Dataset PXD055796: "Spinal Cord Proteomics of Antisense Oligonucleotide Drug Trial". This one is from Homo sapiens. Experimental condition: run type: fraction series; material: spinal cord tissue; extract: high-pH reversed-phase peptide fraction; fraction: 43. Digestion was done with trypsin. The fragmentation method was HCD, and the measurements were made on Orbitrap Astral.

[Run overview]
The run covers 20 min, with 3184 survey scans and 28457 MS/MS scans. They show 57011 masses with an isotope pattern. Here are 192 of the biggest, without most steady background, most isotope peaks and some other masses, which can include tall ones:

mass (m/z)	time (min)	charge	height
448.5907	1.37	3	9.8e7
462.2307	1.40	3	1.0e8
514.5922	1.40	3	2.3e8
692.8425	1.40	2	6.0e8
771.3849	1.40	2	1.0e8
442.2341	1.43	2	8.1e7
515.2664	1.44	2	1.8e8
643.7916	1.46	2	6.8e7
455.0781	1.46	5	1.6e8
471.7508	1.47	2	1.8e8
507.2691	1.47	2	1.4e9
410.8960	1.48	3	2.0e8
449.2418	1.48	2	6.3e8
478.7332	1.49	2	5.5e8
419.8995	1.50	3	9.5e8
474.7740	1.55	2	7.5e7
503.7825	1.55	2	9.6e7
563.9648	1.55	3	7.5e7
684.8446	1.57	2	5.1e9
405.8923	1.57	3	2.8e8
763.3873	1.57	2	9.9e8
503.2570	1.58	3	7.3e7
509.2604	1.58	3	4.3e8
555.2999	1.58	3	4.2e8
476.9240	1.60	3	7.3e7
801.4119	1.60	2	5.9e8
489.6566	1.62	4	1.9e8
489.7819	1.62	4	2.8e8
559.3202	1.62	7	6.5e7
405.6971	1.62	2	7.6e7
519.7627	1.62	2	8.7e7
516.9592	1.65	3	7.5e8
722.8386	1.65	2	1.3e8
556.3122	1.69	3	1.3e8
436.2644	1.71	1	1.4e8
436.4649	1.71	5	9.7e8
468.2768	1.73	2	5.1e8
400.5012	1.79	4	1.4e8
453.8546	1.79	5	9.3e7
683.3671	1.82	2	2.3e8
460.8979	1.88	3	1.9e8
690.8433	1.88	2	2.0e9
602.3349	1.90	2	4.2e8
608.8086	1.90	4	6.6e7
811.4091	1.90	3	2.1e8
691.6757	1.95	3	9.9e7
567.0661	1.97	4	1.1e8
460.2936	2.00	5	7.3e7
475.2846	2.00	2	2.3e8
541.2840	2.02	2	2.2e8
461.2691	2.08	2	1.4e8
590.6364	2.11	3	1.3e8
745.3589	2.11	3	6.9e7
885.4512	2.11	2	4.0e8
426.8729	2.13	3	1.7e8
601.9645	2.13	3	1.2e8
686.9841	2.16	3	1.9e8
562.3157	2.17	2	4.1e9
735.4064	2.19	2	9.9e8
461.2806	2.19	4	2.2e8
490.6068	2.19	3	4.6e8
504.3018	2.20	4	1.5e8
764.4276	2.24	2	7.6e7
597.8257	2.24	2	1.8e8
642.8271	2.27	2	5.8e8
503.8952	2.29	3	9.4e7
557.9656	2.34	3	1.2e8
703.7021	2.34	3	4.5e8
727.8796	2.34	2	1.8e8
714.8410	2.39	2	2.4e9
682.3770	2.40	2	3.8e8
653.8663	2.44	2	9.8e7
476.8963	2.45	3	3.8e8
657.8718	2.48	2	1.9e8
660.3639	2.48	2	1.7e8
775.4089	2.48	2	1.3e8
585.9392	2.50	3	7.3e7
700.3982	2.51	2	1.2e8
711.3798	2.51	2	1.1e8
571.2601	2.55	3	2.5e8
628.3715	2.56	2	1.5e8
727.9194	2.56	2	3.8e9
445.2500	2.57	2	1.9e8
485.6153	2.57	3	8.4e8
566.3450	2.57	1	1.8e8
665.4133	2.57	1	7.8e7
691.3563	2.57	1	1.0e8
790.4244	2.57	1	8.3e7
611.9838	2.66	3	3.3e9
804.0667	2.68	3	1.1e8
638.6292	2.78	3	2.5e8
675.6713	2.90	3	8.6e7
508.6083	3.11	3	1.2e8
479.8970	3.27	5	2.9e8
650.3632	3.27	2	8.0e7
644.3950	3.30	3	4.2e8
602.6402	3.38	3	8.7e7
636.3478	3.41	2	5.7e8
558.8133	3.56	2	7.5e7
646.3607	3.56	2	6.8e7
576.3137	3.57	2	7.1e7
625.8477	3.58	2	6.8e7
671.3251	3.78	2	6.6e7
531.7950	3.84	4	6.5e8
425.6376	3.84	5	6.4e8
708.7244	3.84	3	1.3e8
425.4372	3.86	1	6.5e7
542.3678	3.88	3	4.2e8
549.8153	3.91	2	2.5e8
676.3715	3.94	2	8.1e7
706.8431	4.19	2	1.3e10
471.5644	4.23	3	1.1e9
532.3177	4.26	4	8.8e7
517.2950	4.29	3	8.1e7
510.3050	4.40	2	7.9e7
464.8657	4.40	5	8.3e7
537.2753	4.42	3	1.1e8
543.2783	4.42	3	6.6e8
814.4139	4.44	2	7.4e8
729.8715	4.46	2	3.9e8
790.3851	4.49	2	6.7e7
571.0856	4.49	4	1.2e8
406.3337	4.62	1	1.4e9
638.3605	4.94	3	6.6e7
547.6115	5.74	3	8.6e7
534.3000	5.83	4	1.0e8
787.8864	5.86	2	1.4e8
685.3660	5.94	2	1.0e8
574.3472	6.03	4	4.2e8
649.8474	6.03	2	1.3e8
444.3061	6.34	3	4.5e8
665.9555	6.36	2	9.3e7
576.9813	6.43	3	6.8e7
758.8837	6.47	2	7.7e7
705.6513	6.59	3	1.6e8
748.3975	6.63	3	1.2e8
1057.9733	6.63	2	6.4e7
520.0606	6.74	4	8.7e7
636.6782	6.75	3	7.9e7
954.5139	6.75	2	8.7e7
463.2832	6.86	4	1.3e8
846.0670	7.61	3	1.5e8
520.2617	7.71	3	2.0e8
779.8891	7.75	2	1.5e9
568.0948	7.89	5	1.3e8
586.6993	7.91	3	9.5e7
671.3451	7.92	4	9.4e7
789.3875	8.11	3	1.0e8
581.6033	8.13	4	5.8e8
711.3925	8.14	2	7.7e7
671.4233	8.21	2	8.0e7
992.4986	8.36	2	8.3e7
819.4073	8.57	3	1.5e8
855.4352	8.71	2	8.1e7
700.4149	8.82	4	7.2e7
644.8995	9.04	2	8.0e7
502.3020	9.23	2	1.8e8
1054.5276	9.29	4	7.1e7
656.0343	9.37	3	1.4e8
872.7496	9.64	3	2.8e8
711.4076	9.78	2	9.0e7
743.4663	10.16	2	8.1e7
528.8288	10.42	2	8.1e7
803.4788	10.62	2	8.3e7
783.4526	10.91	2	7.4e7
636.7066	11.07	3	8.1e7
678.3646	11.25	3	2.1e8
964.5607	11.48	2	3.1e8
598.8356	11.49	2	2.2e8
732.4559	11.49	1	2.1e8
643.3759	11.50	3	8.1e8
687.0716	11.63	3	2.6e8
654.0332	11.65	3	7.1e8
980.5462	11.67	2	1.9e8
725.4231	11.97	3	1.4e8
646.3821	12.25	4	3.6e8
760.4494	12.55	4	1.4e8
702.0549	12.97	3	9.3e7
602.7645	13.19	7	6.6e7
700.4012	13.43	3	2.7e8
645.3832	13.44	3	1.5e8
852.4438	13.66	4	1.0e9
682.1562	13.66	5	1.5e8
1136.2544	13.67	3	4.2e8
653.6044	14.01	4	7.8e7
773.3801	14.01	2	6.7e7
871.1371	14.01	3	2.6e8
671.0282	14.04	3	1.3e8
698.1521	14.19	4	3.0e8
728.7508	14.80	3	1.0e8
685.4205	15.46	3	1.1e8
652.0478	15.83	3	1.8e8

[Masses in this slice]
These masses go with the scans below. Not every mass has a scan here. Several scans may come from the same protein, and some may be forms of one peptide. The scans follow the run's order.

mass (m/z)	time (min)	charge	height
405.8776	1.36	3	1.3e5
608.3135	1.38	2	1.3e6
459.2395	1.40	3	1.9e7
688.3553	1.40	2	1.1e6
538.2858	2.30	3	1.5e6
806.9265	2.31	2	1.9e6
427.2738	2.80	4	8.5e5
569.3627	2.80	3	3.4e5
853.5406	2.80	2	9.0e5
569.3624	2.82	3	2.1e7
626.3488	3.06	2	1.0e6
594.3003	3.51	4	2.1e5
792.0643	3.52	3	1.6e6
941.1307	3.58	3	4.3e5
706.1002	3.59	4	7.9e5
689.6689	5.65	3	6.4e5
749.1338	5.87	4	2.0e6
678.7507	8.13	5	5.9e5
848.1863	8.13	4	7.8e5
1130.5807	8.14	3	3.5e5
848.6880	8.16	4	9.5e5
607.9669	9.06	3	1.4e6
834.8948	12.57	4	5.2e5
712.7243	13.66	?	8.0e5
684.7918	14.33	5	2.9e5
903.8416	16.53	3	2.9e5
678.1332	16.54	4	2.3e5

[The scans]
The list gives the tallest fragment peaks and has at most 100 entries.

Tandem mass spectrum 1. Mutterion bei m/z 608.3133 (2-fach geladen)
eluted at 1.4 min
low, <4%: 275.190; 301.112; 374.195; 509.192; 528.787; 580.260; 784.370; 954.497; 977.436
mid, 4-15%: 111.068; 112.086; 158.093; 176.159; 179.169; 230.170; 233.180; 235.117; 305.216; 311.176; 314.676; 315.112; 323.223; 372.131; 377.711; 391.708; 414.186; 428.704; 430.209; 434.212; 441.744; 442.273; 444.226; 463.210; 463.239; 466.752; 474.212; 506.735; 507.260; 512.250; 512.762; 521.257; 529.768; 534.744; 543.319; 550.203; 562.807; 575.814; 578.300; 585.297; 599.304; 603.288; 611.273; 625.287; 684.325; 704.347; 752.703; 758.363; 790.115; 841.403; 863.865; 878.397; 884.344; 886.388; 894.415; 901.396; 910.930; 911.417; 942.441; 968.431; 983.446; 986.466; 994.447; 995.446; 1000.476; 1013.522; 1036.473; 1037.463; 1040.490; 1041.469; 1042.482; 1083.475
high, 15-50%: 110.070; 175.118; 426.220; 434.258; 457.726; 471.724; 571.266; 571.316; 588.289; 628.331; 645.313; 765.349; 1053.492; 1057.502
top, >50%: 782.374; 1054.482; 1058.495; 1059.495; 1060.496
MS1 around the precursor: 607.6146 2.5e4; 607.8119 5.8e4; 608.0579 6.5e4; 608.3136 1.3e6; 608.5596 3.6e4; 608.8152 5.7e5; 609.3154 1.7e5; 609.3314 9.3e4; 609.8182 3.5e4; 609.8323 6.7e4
Match: [+304.2071]-EHGPGC[+57.0215]VR
Certainty: fairly confident
Source protein: Sodium/potassium-transporting ATPase subunit beta-1-interacting protein 3 (NKAIN3, Q8N8D7)
Peak labels: 110.070 = imm H | 112.086 = imm R-NH3 | 158.093 = y1-NH3 | 175.118 = y1 | 305.216 = cleaved tag | 315.112 = int PGC[+57.0215] | 372.131 = int GPGC[+57.0215] | 391.708 = b5^2+ | 434.212 = y3 | 434.258 = b1 | 471.724 = b6^2+ | 474.212 = y4-NH3 | 512.250 = b7-H2O^2+ | 521.257 = b7^2+ | 543.319 = a2 | 571.266 = y5-NH3 | 571.316 = b2 | 588.289 = y5 | 599.304 = prec-H2O^2+ | 628.331 = b3 | 645.313 = y6 | 765.349 = y7-NH3 | 782.374 = y7 | 942.441 = b6

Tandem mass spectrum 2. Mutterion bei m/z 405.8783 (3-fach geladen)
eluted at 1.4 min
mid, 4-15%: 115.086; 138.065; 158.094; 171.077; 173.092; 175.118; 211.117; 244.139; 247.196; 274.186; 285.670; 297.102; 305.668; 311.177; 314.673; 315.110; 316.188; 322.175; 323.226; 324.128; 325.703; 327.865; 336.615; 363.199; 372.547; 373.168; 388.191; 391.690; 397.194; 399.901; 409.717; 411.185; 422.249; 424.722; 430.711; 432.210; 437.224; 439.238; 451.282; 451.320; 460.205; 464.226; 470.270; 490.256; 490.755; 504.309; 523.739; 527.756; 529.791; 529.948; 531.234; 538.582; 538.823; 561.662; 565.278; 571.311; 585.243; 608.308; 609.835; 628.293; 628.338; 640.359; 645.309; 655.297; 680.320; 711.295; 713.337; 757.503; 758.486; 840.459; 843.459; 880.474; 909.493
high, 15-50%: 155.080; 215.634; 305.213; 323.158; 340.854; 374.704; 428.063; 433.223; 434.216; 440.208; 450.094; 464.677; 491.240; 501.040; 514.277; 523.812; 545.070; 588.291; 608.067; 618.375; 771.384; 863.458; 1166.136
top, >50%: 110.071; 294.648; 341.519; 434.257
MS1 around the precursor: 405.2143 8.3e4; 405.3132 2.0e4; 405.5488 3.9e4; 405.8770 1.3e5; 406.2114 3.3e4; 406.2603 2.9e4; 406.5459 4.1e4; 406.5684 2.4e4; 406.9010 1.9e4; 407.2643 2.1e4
Same neutral mass as scan 1, at another charge and at about the same time. Recurring here: scan 1's b1, b2, b3, y1, y3, y5 and y6.
Match: [+304.2071]-EHGPGC[+57.0215]VR
Certainty: confident
Source protein: Sodium/potassium-transporting ATPase subunit beta-1-interacting protein 3 (NKAIN3, Q8N8D7)
Peak labels: 110.071 = imm H | 158.094 = y1-NH3 | 175.118 = y1 | 274.186 = y2 | 294.648 = y5^2+ | 305.213 = cleaved tag | 305.668 = b3-H2O^2+ | 314.673 = b3^2+ | 315.110 = int PGC[+57.0215] | 323.158 = y6^2+ | 363.199 = b4^2+ | 391.690 = y7^2+ | 434.216 = y3 | 434.257 = b1 | 491.240 = y4 | 571.311 = b2 | 588.291 = y5 | 608.308 = prec^2+ | 628.293 = y6-NH3 | 628.338 = b3 | 645.309 = y6

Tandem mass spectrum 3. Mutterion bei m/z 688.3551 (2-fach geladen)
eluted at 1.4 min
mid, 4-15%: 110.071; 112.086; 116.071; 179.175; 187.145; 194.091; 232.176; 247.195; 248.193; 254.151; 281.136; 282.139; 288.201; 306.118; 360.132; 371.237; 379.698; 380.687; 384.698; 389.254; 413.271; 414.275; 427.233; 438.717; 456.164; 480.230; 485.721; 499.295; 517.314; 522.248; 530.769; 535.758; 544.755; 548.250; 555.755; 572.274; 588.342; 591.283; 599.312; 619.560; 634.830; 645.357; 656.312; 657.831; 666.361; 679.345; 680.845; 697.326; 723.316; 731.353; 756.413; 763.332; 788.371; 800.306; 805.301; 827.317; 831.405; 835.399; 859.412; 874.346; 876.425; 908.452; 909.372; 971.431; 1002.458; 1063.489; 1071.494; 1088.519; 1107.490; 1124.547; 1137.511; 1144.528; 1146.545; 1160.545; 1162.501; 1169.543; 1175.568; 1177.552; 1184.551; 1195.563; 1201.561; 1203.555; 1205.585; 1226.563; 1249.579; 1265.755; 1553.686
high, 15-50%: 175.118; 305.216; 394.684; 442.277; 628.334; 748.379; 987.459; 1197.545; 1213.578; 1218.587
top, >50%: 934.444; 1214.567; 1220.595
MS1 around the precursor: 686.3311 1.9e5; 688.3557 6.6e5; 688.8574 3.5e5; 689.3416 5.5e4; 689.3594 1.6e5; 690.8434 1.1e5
Match: [+304.2071]-HGEC[+57.0215]AQTIR
Certainty: confident
Source protein: Phospholipase A-2-activating protein (PLAA, Q9Y263)
Peak labels: 110.071 = imm H | 112.086 = imm R-NH3 | 175.118 = y1 | 288.201 = y2 | 305.216 = cleaved tag | 360.132 = int C[+57.0215]AQ | 371.237 = y3-H2O | 389.254 = y3 | 394.684 = b4^2+ | 414.275 = a1 | 442.277 = b1 | 485.721 = b6-NH3^2+ | 499.295 = b2 | 517.314 = y4 | 535.758 = b7-H2O^2+ | 544.755 = b7^2+ | 588.342 = y5 | 628.334 = b3 | 679.345 = prec-H2O^2+ | 731.353 = y6-NH3 | 748.379 = y6 | 788.371 = b4 | 859.412 = b5 | 934.444 = y8 | 987.459 = b6 | 1071.494 = b7-NH3 | 1088.519 = b7 | 1184.551 = b8-NH3

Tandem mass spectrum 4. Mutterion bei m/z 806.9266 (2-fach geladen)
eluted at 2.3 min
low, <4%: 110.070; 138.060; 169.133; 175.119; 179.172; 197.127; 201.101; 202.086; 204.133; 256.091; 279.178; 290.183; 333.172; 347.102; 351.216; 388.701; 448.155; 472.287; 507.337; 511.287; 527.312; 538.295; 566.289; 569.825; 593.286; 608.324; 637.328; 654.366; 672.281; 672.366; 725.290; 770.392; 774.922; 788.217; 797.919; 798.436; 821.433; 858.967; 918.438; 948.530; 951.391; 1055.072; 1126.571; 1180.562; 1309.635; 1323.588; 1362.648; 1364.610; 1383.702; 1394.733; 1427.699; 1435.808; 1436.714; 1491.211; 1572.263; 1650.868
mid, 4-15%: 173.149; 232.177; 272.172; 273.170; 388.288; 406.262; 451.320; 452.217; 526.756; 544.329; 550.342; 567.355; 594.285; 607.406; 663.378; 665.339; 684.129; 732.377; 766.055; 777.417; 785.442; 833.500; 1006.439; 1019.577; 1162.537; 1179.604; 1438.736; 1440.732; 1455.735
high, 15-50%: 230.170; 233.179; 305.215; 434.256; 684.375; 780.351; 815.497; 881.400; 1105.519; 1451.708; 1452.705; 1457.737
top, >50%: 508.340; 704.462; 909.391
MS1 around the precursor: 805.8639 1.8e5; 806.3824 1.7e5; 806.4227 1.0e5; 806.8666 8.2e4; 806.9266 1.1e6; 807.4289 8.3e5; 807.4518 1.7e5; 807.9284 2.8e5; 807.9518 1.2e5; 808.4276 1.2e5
Match: [+304.2071]-EC[+57.0215]ADEPVGK[+304.2071]
Certainty: confident
Source protein: Golgi apparatus protein 1 (GLG1, Q92896)
Peak labels: 169.133 = int PV-CO | 197.127 = int PV | 305.215 = cleaved tag | 347.102 = int C[+57.0215]AD | 406.262 = a1 | 434.256 = b1 | 451.320 = y1 | 508.340 = y2 | 566.289 = a2 | 594.285 = b2 | 607.406 = y3 | 637.328 = a3 | 704.462 = y4 | 780.351 = b4 | 797.919 = prec-H2O^2+ | 815.497 = y5-H2O | 833.500 = y5 | 881.400 = a5 | 909.391 = b5 | 948.530 = y6 | 1006.439 = b6 | 1019.577 = y7 | 1105.519 = b7 | 1162.537 = b8 | 1179.604 = y8

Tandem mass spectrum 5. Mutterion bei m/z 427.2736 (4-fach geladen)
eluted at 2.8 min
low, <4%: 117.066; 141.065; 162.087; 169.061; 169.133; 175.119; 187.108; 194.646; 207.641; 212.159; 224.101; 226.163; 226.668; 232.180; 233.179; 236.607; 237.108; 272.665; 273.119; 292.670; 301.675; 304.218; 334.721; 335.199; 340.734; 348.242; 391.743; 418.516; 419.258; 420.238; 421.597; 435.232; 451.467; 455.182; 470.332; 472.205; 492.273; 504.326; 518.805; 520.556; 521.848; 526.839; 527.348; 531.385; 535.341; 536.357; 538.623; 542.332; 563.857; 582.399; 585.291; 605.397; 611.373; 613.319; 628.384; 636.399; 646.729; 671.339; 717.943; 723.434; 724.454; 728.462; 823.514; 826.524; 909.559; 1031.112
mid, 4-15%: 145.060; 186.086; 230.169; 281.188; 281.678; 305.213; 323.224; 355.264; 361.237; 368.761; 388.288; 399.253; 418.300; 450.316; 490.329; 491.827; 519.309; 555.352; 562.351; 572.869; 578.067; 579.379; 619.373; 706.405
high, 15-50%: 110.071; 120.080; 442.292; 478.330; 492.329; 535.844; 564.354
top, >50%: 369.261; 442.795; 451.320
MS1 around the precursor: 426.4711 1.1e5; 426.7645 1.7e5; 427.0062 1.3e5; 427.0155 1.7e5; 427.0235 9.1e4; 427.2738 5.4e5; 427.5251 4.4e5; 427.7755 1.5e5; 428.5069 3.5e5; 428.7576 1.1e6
Match: [+304.2071]-K[+304.2071]FVSGQK[+304.2071]
Certainty: confident
Source protein: Cytochrome b-c1 complex subunit 2, mitochondrial (UQCRC2, P22695)
Peak labels: 117.066 = int SG-CO | 120.080 = imm F | 145.060 = int SG | 186.086 = int GQ | 187.108 = int VS | 226.163 = y1^2+ | 273.119 = int SGQ | 281.678 = y2-NH3^2+ | 305.213 = cleaved tag | 369.261 = b1^2+ | 442.795 = b2^2+ | 451.320 = y1 | 492.329 = b3^2+ | 526.839 = b4-H2O^2+ | 535.844 = b4^2+ | 555.352 = b5-H2O^2+ | 562.351 = y2-NH3 | 564.354 = b5^2+ | 579.379 = y2 | 619.373 = y3-NH3 | 628.384 = b6^2+ | 636.399 = y3 | 706.405 = y4-NH3 | 723.434 = y4

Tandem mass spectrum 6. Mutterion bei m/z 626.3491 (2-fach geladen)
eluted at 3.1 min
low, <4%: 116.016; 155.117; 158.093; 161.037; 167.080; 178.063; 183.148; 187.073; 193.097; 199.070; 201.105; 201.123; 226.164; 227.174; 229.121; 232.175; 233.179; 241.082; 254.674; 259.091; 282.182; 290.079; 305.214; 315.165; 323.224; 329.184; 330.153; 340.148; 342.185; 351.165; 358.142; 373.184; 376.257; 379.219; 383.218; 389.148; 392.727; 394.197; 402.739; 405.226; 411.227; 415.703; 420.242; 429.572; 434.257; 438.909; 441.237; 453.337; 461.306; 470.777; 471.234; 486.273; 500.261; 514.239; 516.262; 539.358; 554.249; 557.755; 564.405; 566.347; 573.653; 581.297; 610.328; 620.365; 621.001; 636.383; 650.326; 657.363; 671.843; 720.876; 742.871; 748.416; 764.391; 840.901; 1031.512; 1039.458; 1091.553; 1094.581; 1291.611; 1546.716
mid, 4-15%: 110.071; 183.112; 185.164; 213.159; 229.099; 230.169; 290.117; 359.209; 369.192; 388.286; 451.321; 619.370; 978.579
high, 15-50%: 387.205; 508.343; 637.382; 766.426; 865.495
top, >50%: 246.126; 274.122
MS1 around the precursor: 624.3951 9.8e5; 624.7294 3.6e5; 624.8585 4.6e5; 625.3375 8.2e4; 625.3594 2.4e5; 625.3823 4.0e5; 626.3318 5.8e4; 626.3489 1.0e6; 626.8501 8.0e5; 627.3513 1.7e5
Match: C[+57.0215]IIVEEGK[+304.2071]
Certainty: confident
Source protein: Destrin (DSTN, P60981)
Peak labels: 185.164 = int IV-CO | 187.073 = int EG | 213.159 = int IV | 227.174 = int II | 241.082 = int EE-H2O | 246.126 = a2 | 259.091 = int EE | 274.122 = b2 | 305.214 = cleaved tag | 359.209 = a3 | 369.192 = b3-H2O | 387.205 = b3 | 451.321 = y1 | 486.273 = b4 | 508.343 = y2 | 619.370 = y3-H2O | 637.382 = y3 | 748.416 = y4-H2O | 766.426 = y4 | 865.495 = y5 | 978.579 = y6

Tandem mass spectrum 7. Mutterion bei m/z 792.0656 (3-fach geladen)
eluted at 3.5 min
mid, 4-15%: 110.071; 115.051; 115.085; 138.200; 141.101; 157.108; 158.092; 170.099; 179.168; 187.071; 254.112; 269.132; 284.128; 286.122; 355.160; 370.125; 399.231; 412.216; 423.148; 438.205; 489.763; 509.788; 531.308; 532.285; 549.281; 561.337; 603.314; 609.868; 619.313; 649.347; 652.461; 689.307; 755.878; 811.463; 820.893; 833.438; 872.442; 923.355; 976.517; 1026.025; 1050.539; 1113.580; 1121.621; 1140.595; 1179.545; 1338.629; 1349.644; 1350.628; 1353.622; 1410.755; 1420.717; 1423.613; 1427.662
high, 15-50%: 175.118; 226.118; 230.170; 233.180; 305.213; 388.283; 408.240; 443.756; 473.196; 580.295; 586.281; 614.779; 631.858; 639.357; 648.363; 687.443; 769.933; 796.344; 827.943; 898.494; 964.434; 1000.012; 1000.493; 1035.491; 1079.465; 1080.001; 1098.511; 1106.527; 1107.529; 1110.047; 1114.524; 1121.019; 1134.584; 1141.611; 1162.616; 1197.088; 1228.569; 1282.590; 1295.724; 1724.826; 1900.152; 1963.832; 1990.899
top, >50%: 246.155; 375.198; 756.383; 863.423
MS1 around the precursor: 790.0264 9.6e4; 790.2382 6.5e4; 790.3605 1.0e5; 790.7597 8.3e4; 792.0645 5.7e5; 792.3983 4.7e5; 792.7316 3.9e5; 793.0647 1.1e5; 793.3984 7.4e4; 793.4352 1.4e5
Match: [+304.2071]-EDC[+57.0215]SPADK[+304.2071]PYIDEAR
Certainty: confident
Source protein: Carboxymethylenebutenolidase homolog (CMBL, Q96DG6)
Peak labels: 157.108 = y1-H2O | 158.092 = y1-NH3 | 175.118 = y1 | 246.155 = y2 | 305.213 = cleaved tag | 375.198 = y3 | 473.196 = y4-NH3 | 549.281 = b2 | 586.281 = y5-NH3 | 603.314 = y5 | 639.357 = y8-H2O^2+ | 648.363 = y8^2+ | 689.307 = int PYIDEA | 756.383 = b8^2+ | 796.344 = b4 | 833.438 = y12^2+ | 863.423 = y7 | 964.434 = b6 | 1000.493 = b12^2+ | 1079.465 = b7 | 1295.724 = y8 | 1410.755 = y9

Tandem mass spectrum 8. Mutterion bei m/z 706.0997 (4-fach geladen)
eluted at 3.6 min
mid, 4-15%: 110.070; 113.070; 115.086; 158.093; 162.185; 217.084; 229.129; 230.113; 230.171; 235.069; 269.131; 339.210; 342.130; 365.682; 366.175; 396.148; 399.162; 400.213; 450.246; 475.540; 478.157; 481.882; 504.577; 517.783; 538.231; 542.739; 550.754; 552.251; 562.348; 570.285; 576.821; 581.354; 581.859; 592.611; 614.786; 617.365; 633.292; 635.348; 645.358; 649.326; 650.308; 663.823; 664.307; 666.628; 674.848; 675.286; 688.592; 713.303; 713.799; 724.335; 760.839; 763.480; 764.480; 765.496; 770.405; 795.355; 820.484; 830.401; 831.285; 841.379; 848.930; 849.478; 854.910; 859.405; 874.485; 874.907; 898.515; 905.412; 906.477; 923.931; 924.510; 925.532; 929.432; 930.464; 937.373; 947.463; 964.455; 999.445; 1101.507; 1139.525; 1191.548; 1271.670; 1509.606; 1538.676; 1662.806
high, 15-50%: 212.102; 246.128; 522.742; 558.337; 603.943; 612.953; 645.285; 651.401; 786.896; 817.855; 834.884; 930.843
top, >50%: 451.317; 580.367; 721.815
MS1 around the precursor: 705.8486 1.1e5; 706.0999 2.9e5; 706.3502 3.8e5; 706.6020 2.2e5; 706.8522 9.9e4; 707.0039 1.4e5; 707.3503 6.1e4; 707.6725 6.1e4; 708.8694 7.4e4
Match: [+304.2071]-HEC[+57.0215]QANGPEDLNR[+0.9840]AC[+57.0215]IAEK[+304.2071]
Certainty: fairly confident
Close rivals: [+304.2071]-HEC[+57.0215]QANGPEDLN[+0.9840]RAC[+57.0215]IAEK[+304.2071] [doubtful]
These differ only in where the modification sits.
Source protein: Destrin (DSTN, P60981)
Peak labels (top candidate): 110.070 = imm H | 342.130 = int PED | 366.175 = b3^2+ | 451.317 = y1 | 522.742 = b6^2+ | 542.739 = b7-NH3^2+ | 562.348 = y2-H2O | 576.821 = y7^2+ | 580.367 = y2 | 633.292 = b14^3+ | 651.401 = y3 | 664.307 = b9^2+ | 713.303 = b10-NH3^2+ | 713.799 = b10-NH3^2+ isotope | 721.815 = b10^2+ | 724.335 = b16^3+ | 764.480 = y4 | 841.379 = b4-H2O | 859.405 = b4 | 905.412 = b13-NH3^2+ | 924.510 = y5 | 1101.507 = b7 | 1538.676 = b11-NH3

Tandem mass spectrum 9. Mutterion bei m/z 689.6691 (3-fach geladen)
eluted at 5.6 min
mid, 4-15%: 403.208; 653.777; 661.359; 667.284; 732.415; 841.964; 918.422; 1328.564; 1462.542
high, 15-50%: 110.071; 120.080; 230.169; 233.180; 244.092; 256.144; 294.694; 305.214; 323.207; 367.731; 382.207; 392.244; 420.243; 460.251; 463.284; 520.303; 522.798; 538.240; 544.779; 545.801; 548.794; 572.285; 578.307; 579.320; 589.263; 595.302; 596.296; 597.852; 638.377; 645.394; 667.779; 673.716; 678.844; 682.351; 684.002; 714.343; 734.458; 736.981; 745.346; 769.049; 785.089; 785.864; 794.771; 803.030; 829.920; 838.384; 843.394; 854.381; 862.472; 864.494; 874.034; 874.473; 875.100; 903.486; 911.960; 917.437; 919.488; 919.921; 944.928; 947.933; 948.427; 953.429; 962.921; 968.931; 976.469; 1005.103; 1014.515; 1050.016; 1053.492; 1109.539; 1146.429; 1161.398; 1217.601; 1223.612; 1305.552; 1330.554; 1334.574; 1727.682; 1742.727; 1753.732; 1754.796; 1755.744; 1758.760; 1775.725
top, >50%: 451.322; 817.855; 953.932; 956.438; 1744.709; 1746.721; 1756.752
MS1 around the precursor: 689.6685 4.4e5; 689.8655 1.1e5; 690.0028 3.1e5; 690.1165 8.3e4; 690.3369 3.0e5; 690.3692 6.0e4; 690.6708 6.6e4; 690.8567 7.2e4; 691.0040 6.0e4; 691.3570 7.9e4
Match: [+304.2071]-SADC[+57.0215]SVEEEPWK[+304.2071], carrying a sodium ion in place of a proton (+21.982 Da) at an undetermined site
Certainty: doubtful
Source protein: Excitatory amino acid transporter 2 (SLC1A2, P43004), if the peptide is right
Peak labels: 305.214 = cleaved tag | 367.731 = y3^2+ | 392.244 = b1 | 451.322 = y1 | 463.284 = b2 | 572.285 = y6^2+ | 578.307 = b3 | 684.002 = prec-NH3^3+ | 734.458 = y3 | 745.346 = y9^2+ | 838.384 = y11^2+ | 1014.515 = y5 | 1053.492 = b7

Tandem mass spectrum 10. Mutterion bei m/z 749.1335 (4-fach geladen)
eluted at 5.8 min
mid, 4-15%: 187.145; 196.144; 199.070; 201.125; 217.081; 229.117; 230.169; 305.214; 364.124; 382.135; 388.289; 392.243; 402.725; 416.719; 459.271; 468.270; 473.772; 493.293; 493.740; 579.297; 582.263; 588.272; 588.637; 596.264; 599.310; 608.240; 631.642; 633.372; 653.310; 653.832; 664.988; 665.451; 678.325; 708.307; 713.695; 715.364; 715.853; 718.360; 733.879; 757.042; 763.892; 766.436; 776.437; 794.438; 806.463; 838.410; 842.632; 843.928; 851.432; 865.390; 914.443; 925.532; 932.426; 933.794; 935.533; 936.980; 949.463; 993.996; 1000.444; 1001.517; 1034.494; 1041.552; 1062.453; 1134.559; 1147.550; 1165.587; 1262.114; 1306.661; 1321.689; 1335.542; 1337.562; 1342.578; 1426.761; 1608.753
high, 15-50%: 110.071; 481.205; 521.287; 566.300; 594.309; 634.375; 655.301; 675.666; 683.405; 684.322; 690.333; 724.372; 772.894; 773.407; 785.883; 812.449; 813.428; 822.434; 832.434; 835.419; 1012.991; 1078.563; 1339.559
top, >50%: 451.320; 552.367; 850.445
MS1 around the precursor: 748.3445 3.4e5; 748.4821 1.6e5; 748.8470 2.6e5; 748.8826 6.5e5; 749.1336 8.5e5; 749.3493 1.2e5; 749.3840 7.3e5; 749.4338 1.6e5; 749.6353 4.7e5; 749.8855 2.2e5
Match: [+304.2071]-SELDTIDSQ[+0.9840]HRVHEDIEMTK[+304.2071] at M+1
Certainty: fairly confident
Source protein: Excitatory amino acid transporter 2 (SLC1A2, P43004)
Peak labels: 110.071 = imm H | 199.070 = int DT-H2O | 217.081 = int DT | 229.117 = int LD | 305.214 = cleaved tag | 364.124 = int HED-H2O | 382.135 = int HED | 392.243 = b1 | 451.320 = y1 | 481.205 = int VHED | 493.293 = a2 | 521.287 = b2 | 552.367 = y2 | 634.375 = b3 | 653.832 = y8^2+ | 683.405 = y3 | 785.883 = b11-NH3^2+ | 794.438 = y4-H2O | 812.449 = y4 | 832.434 = b5-H2O | 835.419 = b12-NH3^2+ | 843.928 = b12^2+ | 850.445 = b5 | 925.532 = y5 | 949.463 = y13-NH3^2+ | 1034.494 = b15^2+ | 1078.563 = b7 | 1165.587 = b8 | 1306.661 = y8

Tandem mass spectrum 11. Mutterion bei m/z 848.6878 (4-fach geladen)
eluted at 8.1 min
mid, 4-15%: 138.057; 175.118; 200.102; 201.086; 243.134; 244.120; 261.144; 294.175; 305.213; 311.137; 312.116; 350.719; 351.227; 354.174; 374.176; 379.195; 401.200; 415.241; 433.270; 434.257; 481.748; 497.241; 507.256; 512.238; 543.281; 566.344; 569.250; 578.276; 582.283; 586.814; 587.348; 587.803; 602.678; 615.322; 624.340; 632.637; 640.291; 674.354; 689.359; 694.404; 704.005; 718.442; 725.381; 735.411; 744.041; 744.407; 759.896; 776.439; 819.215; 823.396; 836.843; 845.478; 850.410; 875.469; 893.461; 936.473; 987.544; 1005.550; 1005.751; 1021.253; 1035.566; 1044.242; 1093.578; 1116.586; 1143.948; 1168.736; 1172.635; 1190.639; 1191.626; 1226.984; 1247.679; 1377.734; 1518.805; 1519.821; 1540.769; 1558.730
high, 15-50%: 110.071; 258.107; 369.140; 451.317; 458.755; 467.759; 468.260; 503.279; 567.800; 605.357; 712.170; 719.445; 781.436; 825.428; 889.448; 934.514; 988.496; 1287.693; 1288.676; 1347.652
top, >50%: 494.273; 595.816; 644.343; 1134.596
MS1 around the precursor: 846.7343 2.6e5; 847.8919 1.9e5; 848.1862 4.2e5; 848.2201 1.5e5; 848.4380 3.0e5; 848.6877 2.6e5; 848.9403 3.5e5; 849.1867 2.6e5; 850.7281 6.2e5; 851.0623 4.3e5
Match: [+304.2071]-QATLESAELEAAQEAGAQPPPSQSQDK[+304.2071] at M+2
Certainty: confident
Source protein: Threonine--tRNA ligase 2, cytoplasmic (TARS3, A2RTX5)
Peak labels: 200.102 = int AGA | 258.107 = int EAG | 305.213 = cleaved tag | 354.174 = int GAQP | 379.195 = int PPPS | 401.200 = int LESA | 433.270 = b1 | 451.317 = y1 | 507.256 = int PPPSQ | 566.344 = y2 | 586.814 = y8-H2O^2+ | 587.348 = b3-H2O | 595.816 = y8^2+ | 605.357 = b3 | 644.343 = y9^2+ | 694.404 = y3 | 718.442 = b4 | 719.445 = b4 isotope | 781.436 = y4 | 934.514 = b6 | 936.473 = y15^2+ | 987.544 = b7-H2O | 1005.550 = b7 | 1093.578 = y7 | 1116.586 = b8-H2O | 1134.596 = b8 | 1190.639 = y8 | 1247.679 = b9 | 1287.693 = y9 | 1518.805 = b12 | 1519.821 = b12 isotope

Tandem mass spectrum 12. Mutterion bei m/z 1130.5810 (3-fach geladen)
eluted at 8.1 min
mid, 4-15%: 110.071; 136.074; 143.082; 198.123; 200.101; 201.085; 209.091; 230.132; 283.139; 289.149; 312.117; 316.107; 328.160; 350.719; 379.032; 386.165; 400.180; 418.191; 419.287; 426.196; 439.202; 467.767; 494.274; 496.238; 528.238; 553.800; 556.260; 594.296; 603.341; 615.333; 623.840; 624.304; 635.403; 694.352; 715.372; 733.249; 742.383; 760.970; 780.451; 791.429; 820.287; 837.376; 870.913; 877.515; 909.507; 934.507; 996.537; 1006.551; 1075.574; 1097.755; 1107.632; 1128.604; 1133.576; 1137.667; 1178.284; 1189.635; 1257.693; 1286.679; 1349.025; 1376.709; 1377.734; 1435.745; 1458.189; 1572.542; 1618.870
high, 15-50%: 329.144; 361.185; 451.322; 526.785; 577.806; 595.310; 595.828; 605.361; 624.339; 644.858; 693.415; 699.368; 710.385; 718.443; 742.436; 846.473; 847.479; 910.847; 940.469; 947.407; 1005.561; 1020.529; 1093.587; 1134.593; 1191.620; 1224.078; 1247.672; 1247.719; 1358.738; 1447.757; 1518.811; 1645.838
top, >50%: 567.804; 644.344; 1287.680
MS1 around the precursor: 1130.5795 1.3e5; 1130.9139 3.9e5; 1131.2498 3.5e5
Match: [+304.2071]-QATLESAELEAAQEAGAQPPPSQSQDK[+304.2071]
Certainty: confident
Source protein: Threonine--tRNA ligase 2, cytoplasmic (TARS3, A2RTX5)
Peak labels: 200.101 = int AGA | 328.160 = int AGAQ | 329.144 = int AQE | 386.165 = int QEAG | 400.180 = int EAAQ | 451.322 = y1 | 528.238 = int PSQSQ | 595.828 = y8^2+ | 605.361 = b3 | 644.344 = y9^2+ | 699.368 = y10-H2O^2+ | 718.443 = b4 | 847.479 = b5 | 909.507 = y5 | 934.507 = b6 | 996.537 = y6 | 1005.561 = b7 | 1075.574 = y7-H2O | 1093.587 = y7 | 1134.593 = b8 | 1247.672 = b9 | 1287.680 = y9 | 1358.738 = b10-H2O | 1376.709 = b10 | 1447.757 = b11 | 1518.811 = b12

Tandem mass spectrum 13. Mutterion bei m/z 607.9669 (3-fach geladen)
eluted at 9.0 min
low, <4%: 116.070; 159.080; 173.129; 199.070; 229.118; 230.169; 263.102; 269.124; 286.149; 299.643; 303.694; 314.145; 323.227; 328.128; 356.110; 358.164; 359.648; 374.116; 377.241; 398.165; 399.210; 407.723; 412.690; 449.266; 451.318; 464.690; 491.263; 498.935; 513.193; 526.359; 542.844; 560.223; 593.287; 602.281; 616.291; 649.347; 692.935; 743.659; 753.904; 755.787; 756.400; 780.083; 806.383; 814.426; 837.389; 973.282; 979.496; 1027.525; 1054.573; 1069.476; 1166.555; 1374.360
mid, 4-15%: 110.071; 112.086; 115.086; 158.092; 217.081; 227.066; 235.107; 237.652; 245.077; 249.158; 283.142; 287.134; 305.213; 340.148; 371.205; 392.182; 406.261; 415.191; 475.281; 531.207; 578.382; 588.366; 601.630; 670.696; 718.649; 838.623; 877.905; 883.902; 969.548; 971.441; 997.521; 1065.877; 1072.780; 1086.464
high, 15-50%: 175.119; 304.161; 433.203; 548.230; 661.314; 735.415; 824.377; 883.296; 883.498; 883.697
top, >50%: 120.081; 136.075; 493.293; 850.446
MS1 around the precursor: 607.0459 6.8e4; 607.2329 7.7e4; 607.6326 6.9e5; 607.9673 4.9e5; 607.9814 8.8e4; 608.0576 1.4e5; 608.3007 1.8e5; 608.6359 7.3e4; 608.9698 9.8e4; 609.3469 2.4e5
Match: [+304.2071]-TSLEDFYLDEER at M+1
Certainty: confident
Source protein: Pigment epithelium-derived factor (SERPINF1, P36955)
Peak labels: 112.086 = imm R-NH3 | 120.081 = imm F | 136.075 = imm Y | 158.092 = y1-NH3 | 175.119 = y1 | 217.081 = int ED-CO | 227.066 = int ED-H2O | 229.118 = int LD | 235.107 = int DF-CO | 245.077 = int ED | 263.102 = int DF | 286.149 = y2-H2O | 287.134 = y2-NH3 | 304.161 = y2 | 305.213 = cleaved tag | 356.110 = int DEE-H2O | 374.116 = int DEE | 392.182 = int YLD | 406.261 = b1 | 412.690 = y6^2+ | 415.191 = y3-H2O | 433.203 = y3 | 475.281 = b2-H2O | 493.293 = b2 | 531.207 = y4-NH3 | 548.230 = y4 | 578.382 = a3 | 588.366 = b3-H2O | 601.630 = prec-H2O^3+ | 661.314 = y5 | 735.415 = b4 | 824.377 = y6 | 850.446 = b5 | 971.441 = y7 | 979.496 = b6-H2O | 997.521 = b6 | 1086.464 = y8

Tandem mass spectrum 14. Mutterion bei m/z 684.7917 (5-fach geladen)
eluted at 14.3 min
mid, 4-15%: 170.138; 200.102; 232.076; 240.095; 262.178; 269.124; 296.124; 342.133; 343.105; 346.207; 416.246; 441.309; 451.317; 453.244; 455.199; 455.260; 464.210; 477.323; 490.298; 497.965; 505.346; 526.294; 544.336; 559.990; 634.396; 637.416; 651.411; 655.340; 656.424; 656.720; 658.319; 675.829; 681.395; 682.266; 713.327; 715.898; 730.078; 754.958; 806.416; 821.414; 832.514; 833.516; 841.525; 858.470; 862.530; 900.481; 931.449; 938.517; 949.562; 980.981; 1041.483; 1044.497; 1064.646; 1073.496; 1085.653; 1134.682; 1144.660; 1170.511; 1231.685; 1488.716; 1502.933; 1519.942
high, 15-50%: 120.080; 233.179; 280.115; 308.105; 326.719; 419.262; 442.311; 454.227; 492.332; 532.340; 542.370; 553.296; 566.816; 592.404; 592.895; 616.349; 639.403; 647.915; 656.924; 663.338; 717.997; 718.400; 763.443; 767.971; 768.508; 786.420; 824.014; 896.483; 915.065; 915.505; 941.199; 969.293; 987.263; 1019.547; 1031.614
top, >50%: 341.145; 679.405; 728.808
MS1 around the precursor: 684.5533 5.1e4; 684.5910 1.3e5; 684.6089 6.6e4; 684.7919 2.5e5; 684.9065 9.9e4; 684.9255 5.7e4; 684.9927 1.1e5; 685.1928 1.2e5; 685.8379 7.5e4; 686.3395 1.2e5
Match: [+304.2071]-NLFPENLVQAC[+57.0215]FQQIQTVTK[+304.2071]K[+304.2071] at M+1
Certainty: confident
Source protein: Excitatory amino acid transporter 2 (SLC1A2, P43004)
Peak labels: 120.080 = imm F | 341.145 = int PEN | 419.262 = b1 | 442.311 = y2^2+ | 451.317 = y1 | 454.227 = int PENL | 455.260 = int NLVQ | 532.340 = b2 | 542.370 = y4^2+ | 553.296 = int PENLV | 592.895 = y5^2+ | 647.915 = y6-H2O^2+ | 651.411 = a3 | 656.924 = y6^2+ | 679.405 = b3 | 730.078 = y13^3+ | 832.514 = y9-H2O^2+ | 841.525 = y9^2+ | 915.065 = y10^2+ | 1019.547 = b6 | 1231.685 = b8

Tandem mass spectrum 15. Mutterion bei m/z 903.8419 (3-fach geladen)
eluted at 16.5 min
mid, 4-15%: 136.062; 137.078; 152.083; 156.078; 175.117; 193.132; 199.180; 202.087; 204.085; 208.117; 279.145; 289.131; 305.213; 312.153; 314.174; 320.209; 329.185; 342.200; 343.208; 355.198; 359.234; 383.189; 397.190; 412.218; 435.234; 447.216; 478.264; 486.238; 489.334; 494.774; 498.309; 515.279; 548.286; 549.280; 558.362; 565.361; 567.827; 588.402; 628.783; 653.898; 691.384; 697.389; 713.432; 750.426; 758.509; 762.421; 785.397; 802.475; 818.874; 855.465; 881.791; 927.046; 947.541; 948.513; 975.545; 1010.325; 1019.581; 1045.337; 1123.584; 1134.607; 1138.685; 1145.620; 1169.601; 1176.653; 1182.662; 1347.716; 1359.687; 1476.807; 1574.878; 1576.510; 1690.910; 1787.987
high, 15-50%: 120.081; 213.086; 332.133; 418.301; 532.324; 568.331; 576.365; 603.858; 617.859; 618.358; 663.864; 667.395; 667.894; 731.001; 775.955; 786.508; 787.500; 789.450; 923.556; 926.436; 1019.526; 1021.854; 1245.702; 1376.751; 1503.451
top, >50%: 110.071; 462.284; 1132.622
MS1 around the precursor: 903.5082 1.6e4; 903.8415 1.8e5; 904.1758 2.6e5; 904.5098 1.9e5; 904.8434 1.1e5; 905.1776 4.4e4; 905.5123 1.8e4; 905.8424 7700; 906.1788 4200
Match: [+304.2071]-LASPIHPDVVMLIAFPGDILMR
Certainty: confident
Source protein: Excitatory amino acid transporter 2 (SLC1A2, P43004)
Peak labels: 110.071 = imm H | 120.081 = imm F | 175.117 = y1 | 213.086 = int PD | 289.131 = y2-NH3 | 305.213 = cleaved tag | 312.153 = int PDV | 342.200 = int DIL | 383.189 = int PGDI | 418.301 = b1 | 435.234 = int SPIH | 462.284 = b6^2+ | 489.334 = b2 | 532.324 = y4 | 558.362 = b3-H2O | 568.331 = b8^2+ | 576.365 = b3 | 617.859 = b9^2+ | 618.358 = b9^2+ isotope | 667.395 = b10^2+ | 667.894 = b10^2+ isotope | 758.509 = a5 | 786.508 = b5 | 789.450 = b12^2+ | 923.556 = b6 | 948.513 = y8 | 1019.526 = y9 | 1132.622 = y10 | 1245.702 = y11 | 1376.751 = y12 | 1574.878 = y14

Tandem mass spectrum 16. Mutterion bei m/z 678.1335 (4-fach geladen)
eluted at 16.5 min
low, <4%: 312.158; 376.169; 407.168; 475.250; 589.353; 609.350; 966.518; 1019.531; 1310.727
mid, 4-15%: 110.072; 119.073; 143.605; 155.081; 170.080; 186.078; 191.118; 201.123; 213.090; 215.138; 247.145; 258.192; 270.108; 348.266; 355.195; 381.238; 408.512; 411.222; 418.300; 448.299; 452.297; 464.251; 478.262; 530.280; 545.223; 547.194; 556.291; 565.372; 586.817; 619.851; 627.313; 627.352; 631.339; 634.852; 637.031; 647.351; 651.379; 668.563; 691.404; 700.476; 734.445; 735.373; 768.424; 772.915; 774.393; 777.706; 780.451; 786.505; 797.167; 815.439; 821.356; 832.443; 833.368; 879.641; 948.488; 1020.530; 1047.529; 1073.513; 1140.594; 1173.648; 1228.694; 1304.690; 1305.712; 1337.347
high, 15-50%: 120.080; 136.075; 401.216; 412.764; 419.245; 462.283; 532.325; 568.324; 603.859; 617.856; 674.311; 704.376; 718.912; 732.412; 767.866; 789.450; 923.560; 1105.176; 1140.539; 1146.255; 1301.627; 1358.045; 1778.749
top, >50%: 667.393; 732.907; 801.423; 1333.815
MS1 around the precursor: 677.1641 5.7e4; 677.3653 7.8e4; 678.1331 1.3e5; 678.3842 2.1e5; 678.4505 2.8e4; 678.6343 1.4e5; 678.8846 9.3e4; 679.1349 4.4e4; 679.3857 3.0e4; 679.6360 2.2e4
Same neutral mass as scan 15, in a different charge state and at about the same time. Shared peaks include that scan's b6, b6^2+, b8^2+, b9^2+, b10^2+, b12^2+, y4 and y9.
Match: [+304.2071]-LASPIHPDVVMLIAFPGDILMR
Certainty: confident
Source protein: Excitatory amino acid transporter 2 (SLC1A2, P43004)
Peak labels: 110.072 = imm H | 120.080 = imm F | 155.081 = int PG | 270.108 = int PGD | 401.216 = y7^2+ | 411.222 = int PDVV | 418.300 = b1 | 419.245 = y3 | 462.283 = b6^2+ | 532.325 = y4 | 568.324 = b8^2+ | 617.856 = b9^2+ | 627.313 = int PGDILM | 647.351 = y5 | 667.393 = b10^2+ | 704.376 = y6 | 732.907 = b11^2+ | 780.451 = b12-H2O^2+ | 786.505 = b5 | 789.450 = b12^2+ | 801.423 = y7 | 923.560 = b6 | 948.488 = y8 | 1019.531 = y9

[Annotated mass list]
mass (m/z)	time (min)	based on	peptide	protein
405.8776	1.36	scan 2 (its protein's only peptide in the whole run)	[+304.2071]-EHGPGC[+57.0215]VR	NKAIN3 (rests on one peptide)
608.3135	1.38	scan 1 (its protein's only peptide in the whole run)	[+304.2071]-EHGPGC[+57.0215]VR	NKAIN3 (rests on one peptide)
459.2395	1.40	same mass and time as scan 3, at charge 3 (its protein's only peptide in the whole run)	[+304.2071]-HGEC[+57.0215]AQTIR	PLAA (rests on one peptide)
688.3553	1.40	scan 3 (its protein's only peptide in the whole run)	[+304.2071]-HGEC[+57.0215]AQTIR	PLAA (rests on one peptide)
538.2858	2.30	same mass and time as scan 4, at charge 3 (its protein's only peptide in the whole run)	[+304.2071]-EC[+57.0215]ADEPVGK[+304.2071]	GLG1 (rests on one peptide)
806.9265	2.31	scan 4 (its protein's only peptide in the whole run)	[+304.2071]-EC[+57.0215]ADEPVGK[+304.2071]	GLG1 (rests on one peptide)
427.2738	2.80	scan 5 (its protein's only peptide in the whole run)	[+304.2071]-K[+304.2071]FVSGQK[+304.2071]	UQCRC2 (rests on one peptide)
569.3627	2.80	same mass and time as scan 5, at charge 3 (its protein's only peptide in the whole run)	[+304.2071]-K[+304.2071]FVSGQK[+304.2071]	UQCRC2 (rests on one peptide)
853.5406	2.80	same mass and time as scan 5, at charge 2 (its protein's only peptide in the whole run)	[+304.2071]-K[+304.2071]FVSGQK[+304.2071]	UQCRC2 (rests on one peptide)
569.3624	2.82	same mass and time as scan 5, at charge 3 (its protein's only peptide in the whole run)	[+304.2071]-K[+304.2071]FVSGQK[+304.2071]	UQCRC2 (rests on one peptide)
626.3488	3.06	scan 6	C[+57.0215]IIVEEGK[+304.2071]	DSTN
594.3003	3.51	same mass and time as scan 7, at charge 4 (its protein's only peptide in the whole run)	[+304.2071]-EDC[+57.0215]SPADK[+304.2071]PYIDEAR	CMBL (rests on one peptide)
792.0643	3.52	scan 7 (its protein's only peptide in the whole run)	[+304.2071]-EDC[+57.0215]SPADK[+304.2071]PYIDEAR	CMBL (rests on one peptide)
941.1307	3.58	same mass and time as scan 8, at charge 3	[+304.2071]-HEC[+57.0215]QANGPEDLNR[+0.9840]AC[+57.0215]IAEK[+304.2071] (site uncertain)	DSTN
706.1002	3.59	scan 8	[+304.2071]-HEC[+57.0215]QANGPEDLNR[+0.9840]AC[+57.0215]IAEK[+304.2071] (site uncertain)	DSTN
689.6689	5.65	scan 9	[+304.2071]-SADC[+57.0215]SVEEEPWK[+304.2071] with a sodium ion in place of a proton (+21.982 Da) (unlocalised) (only a guess)	SLC1A2, if the peptide is right
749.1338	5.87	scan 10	[+304.2071]-SELDTIDSQ[+0.9840]HRVHEDIEMTK[+304.2071] at M+1	SLC1A2
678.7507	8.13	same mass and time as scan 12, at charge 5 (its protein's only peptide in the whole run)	[+304.2071]-QATLESAELEAAQEAGAQPPPSQSQDK[+304.2071]	TARS3 (rests on one peptide)
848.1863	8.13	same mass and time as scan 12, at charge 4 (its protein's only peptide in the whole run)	[+304.2071]-QATLESAELEAAQEAGAQPPPSQSQDK[+304.2071]	TARS3 (rests on one peptide)
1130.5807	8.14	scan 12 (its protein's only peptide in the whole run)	[+304.2071]-QATLESAELEAAQEAGAQPPPSQSQDK[+304.2071]	TARS3 (rests on one peptide)
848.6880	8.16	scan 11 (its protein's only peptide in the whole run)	[+304.2071]-QATLESAELEAAQEAGAQPPPSQSQDK[+304.2071] at M+2	TARS3 (rests on one peptide)
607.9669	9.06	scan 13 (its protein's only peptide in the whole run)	[+304.2071]-TSLEDFYLDEER at M+1	SERPINF1 (rests on one peptide)
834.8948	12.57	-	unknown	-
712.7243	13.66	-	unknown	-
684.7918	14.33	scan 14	[+304.2071]-NLFPENLVQAC[+57.0215]FQQIQTVTK[+304.2071]K[+304.2071] at M+1	SLC1A2
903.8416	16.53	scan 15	[+304.2071]-LASPIHPDVVMLIAFPGDILMR	SLC1A2
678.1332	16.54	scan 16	[+304.2071]-LASPIHPDVVMLIAFPGDILMR	SLC1A2

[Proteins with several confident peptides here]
- Scans 6 and 8: 2 peptides of Destrin (DSTN, P60981). These scans cover residues 46-53 and 133-151 of its 165 residues.
- Scans 10, 14, 15 and 16: 3 peptides of Excitatory amino acid transporter 2 (SLC1A2, P43004). These scans cover residues 66-87, 174-194 and 499-518 of its 574 residues. Scan 9 may belong here too.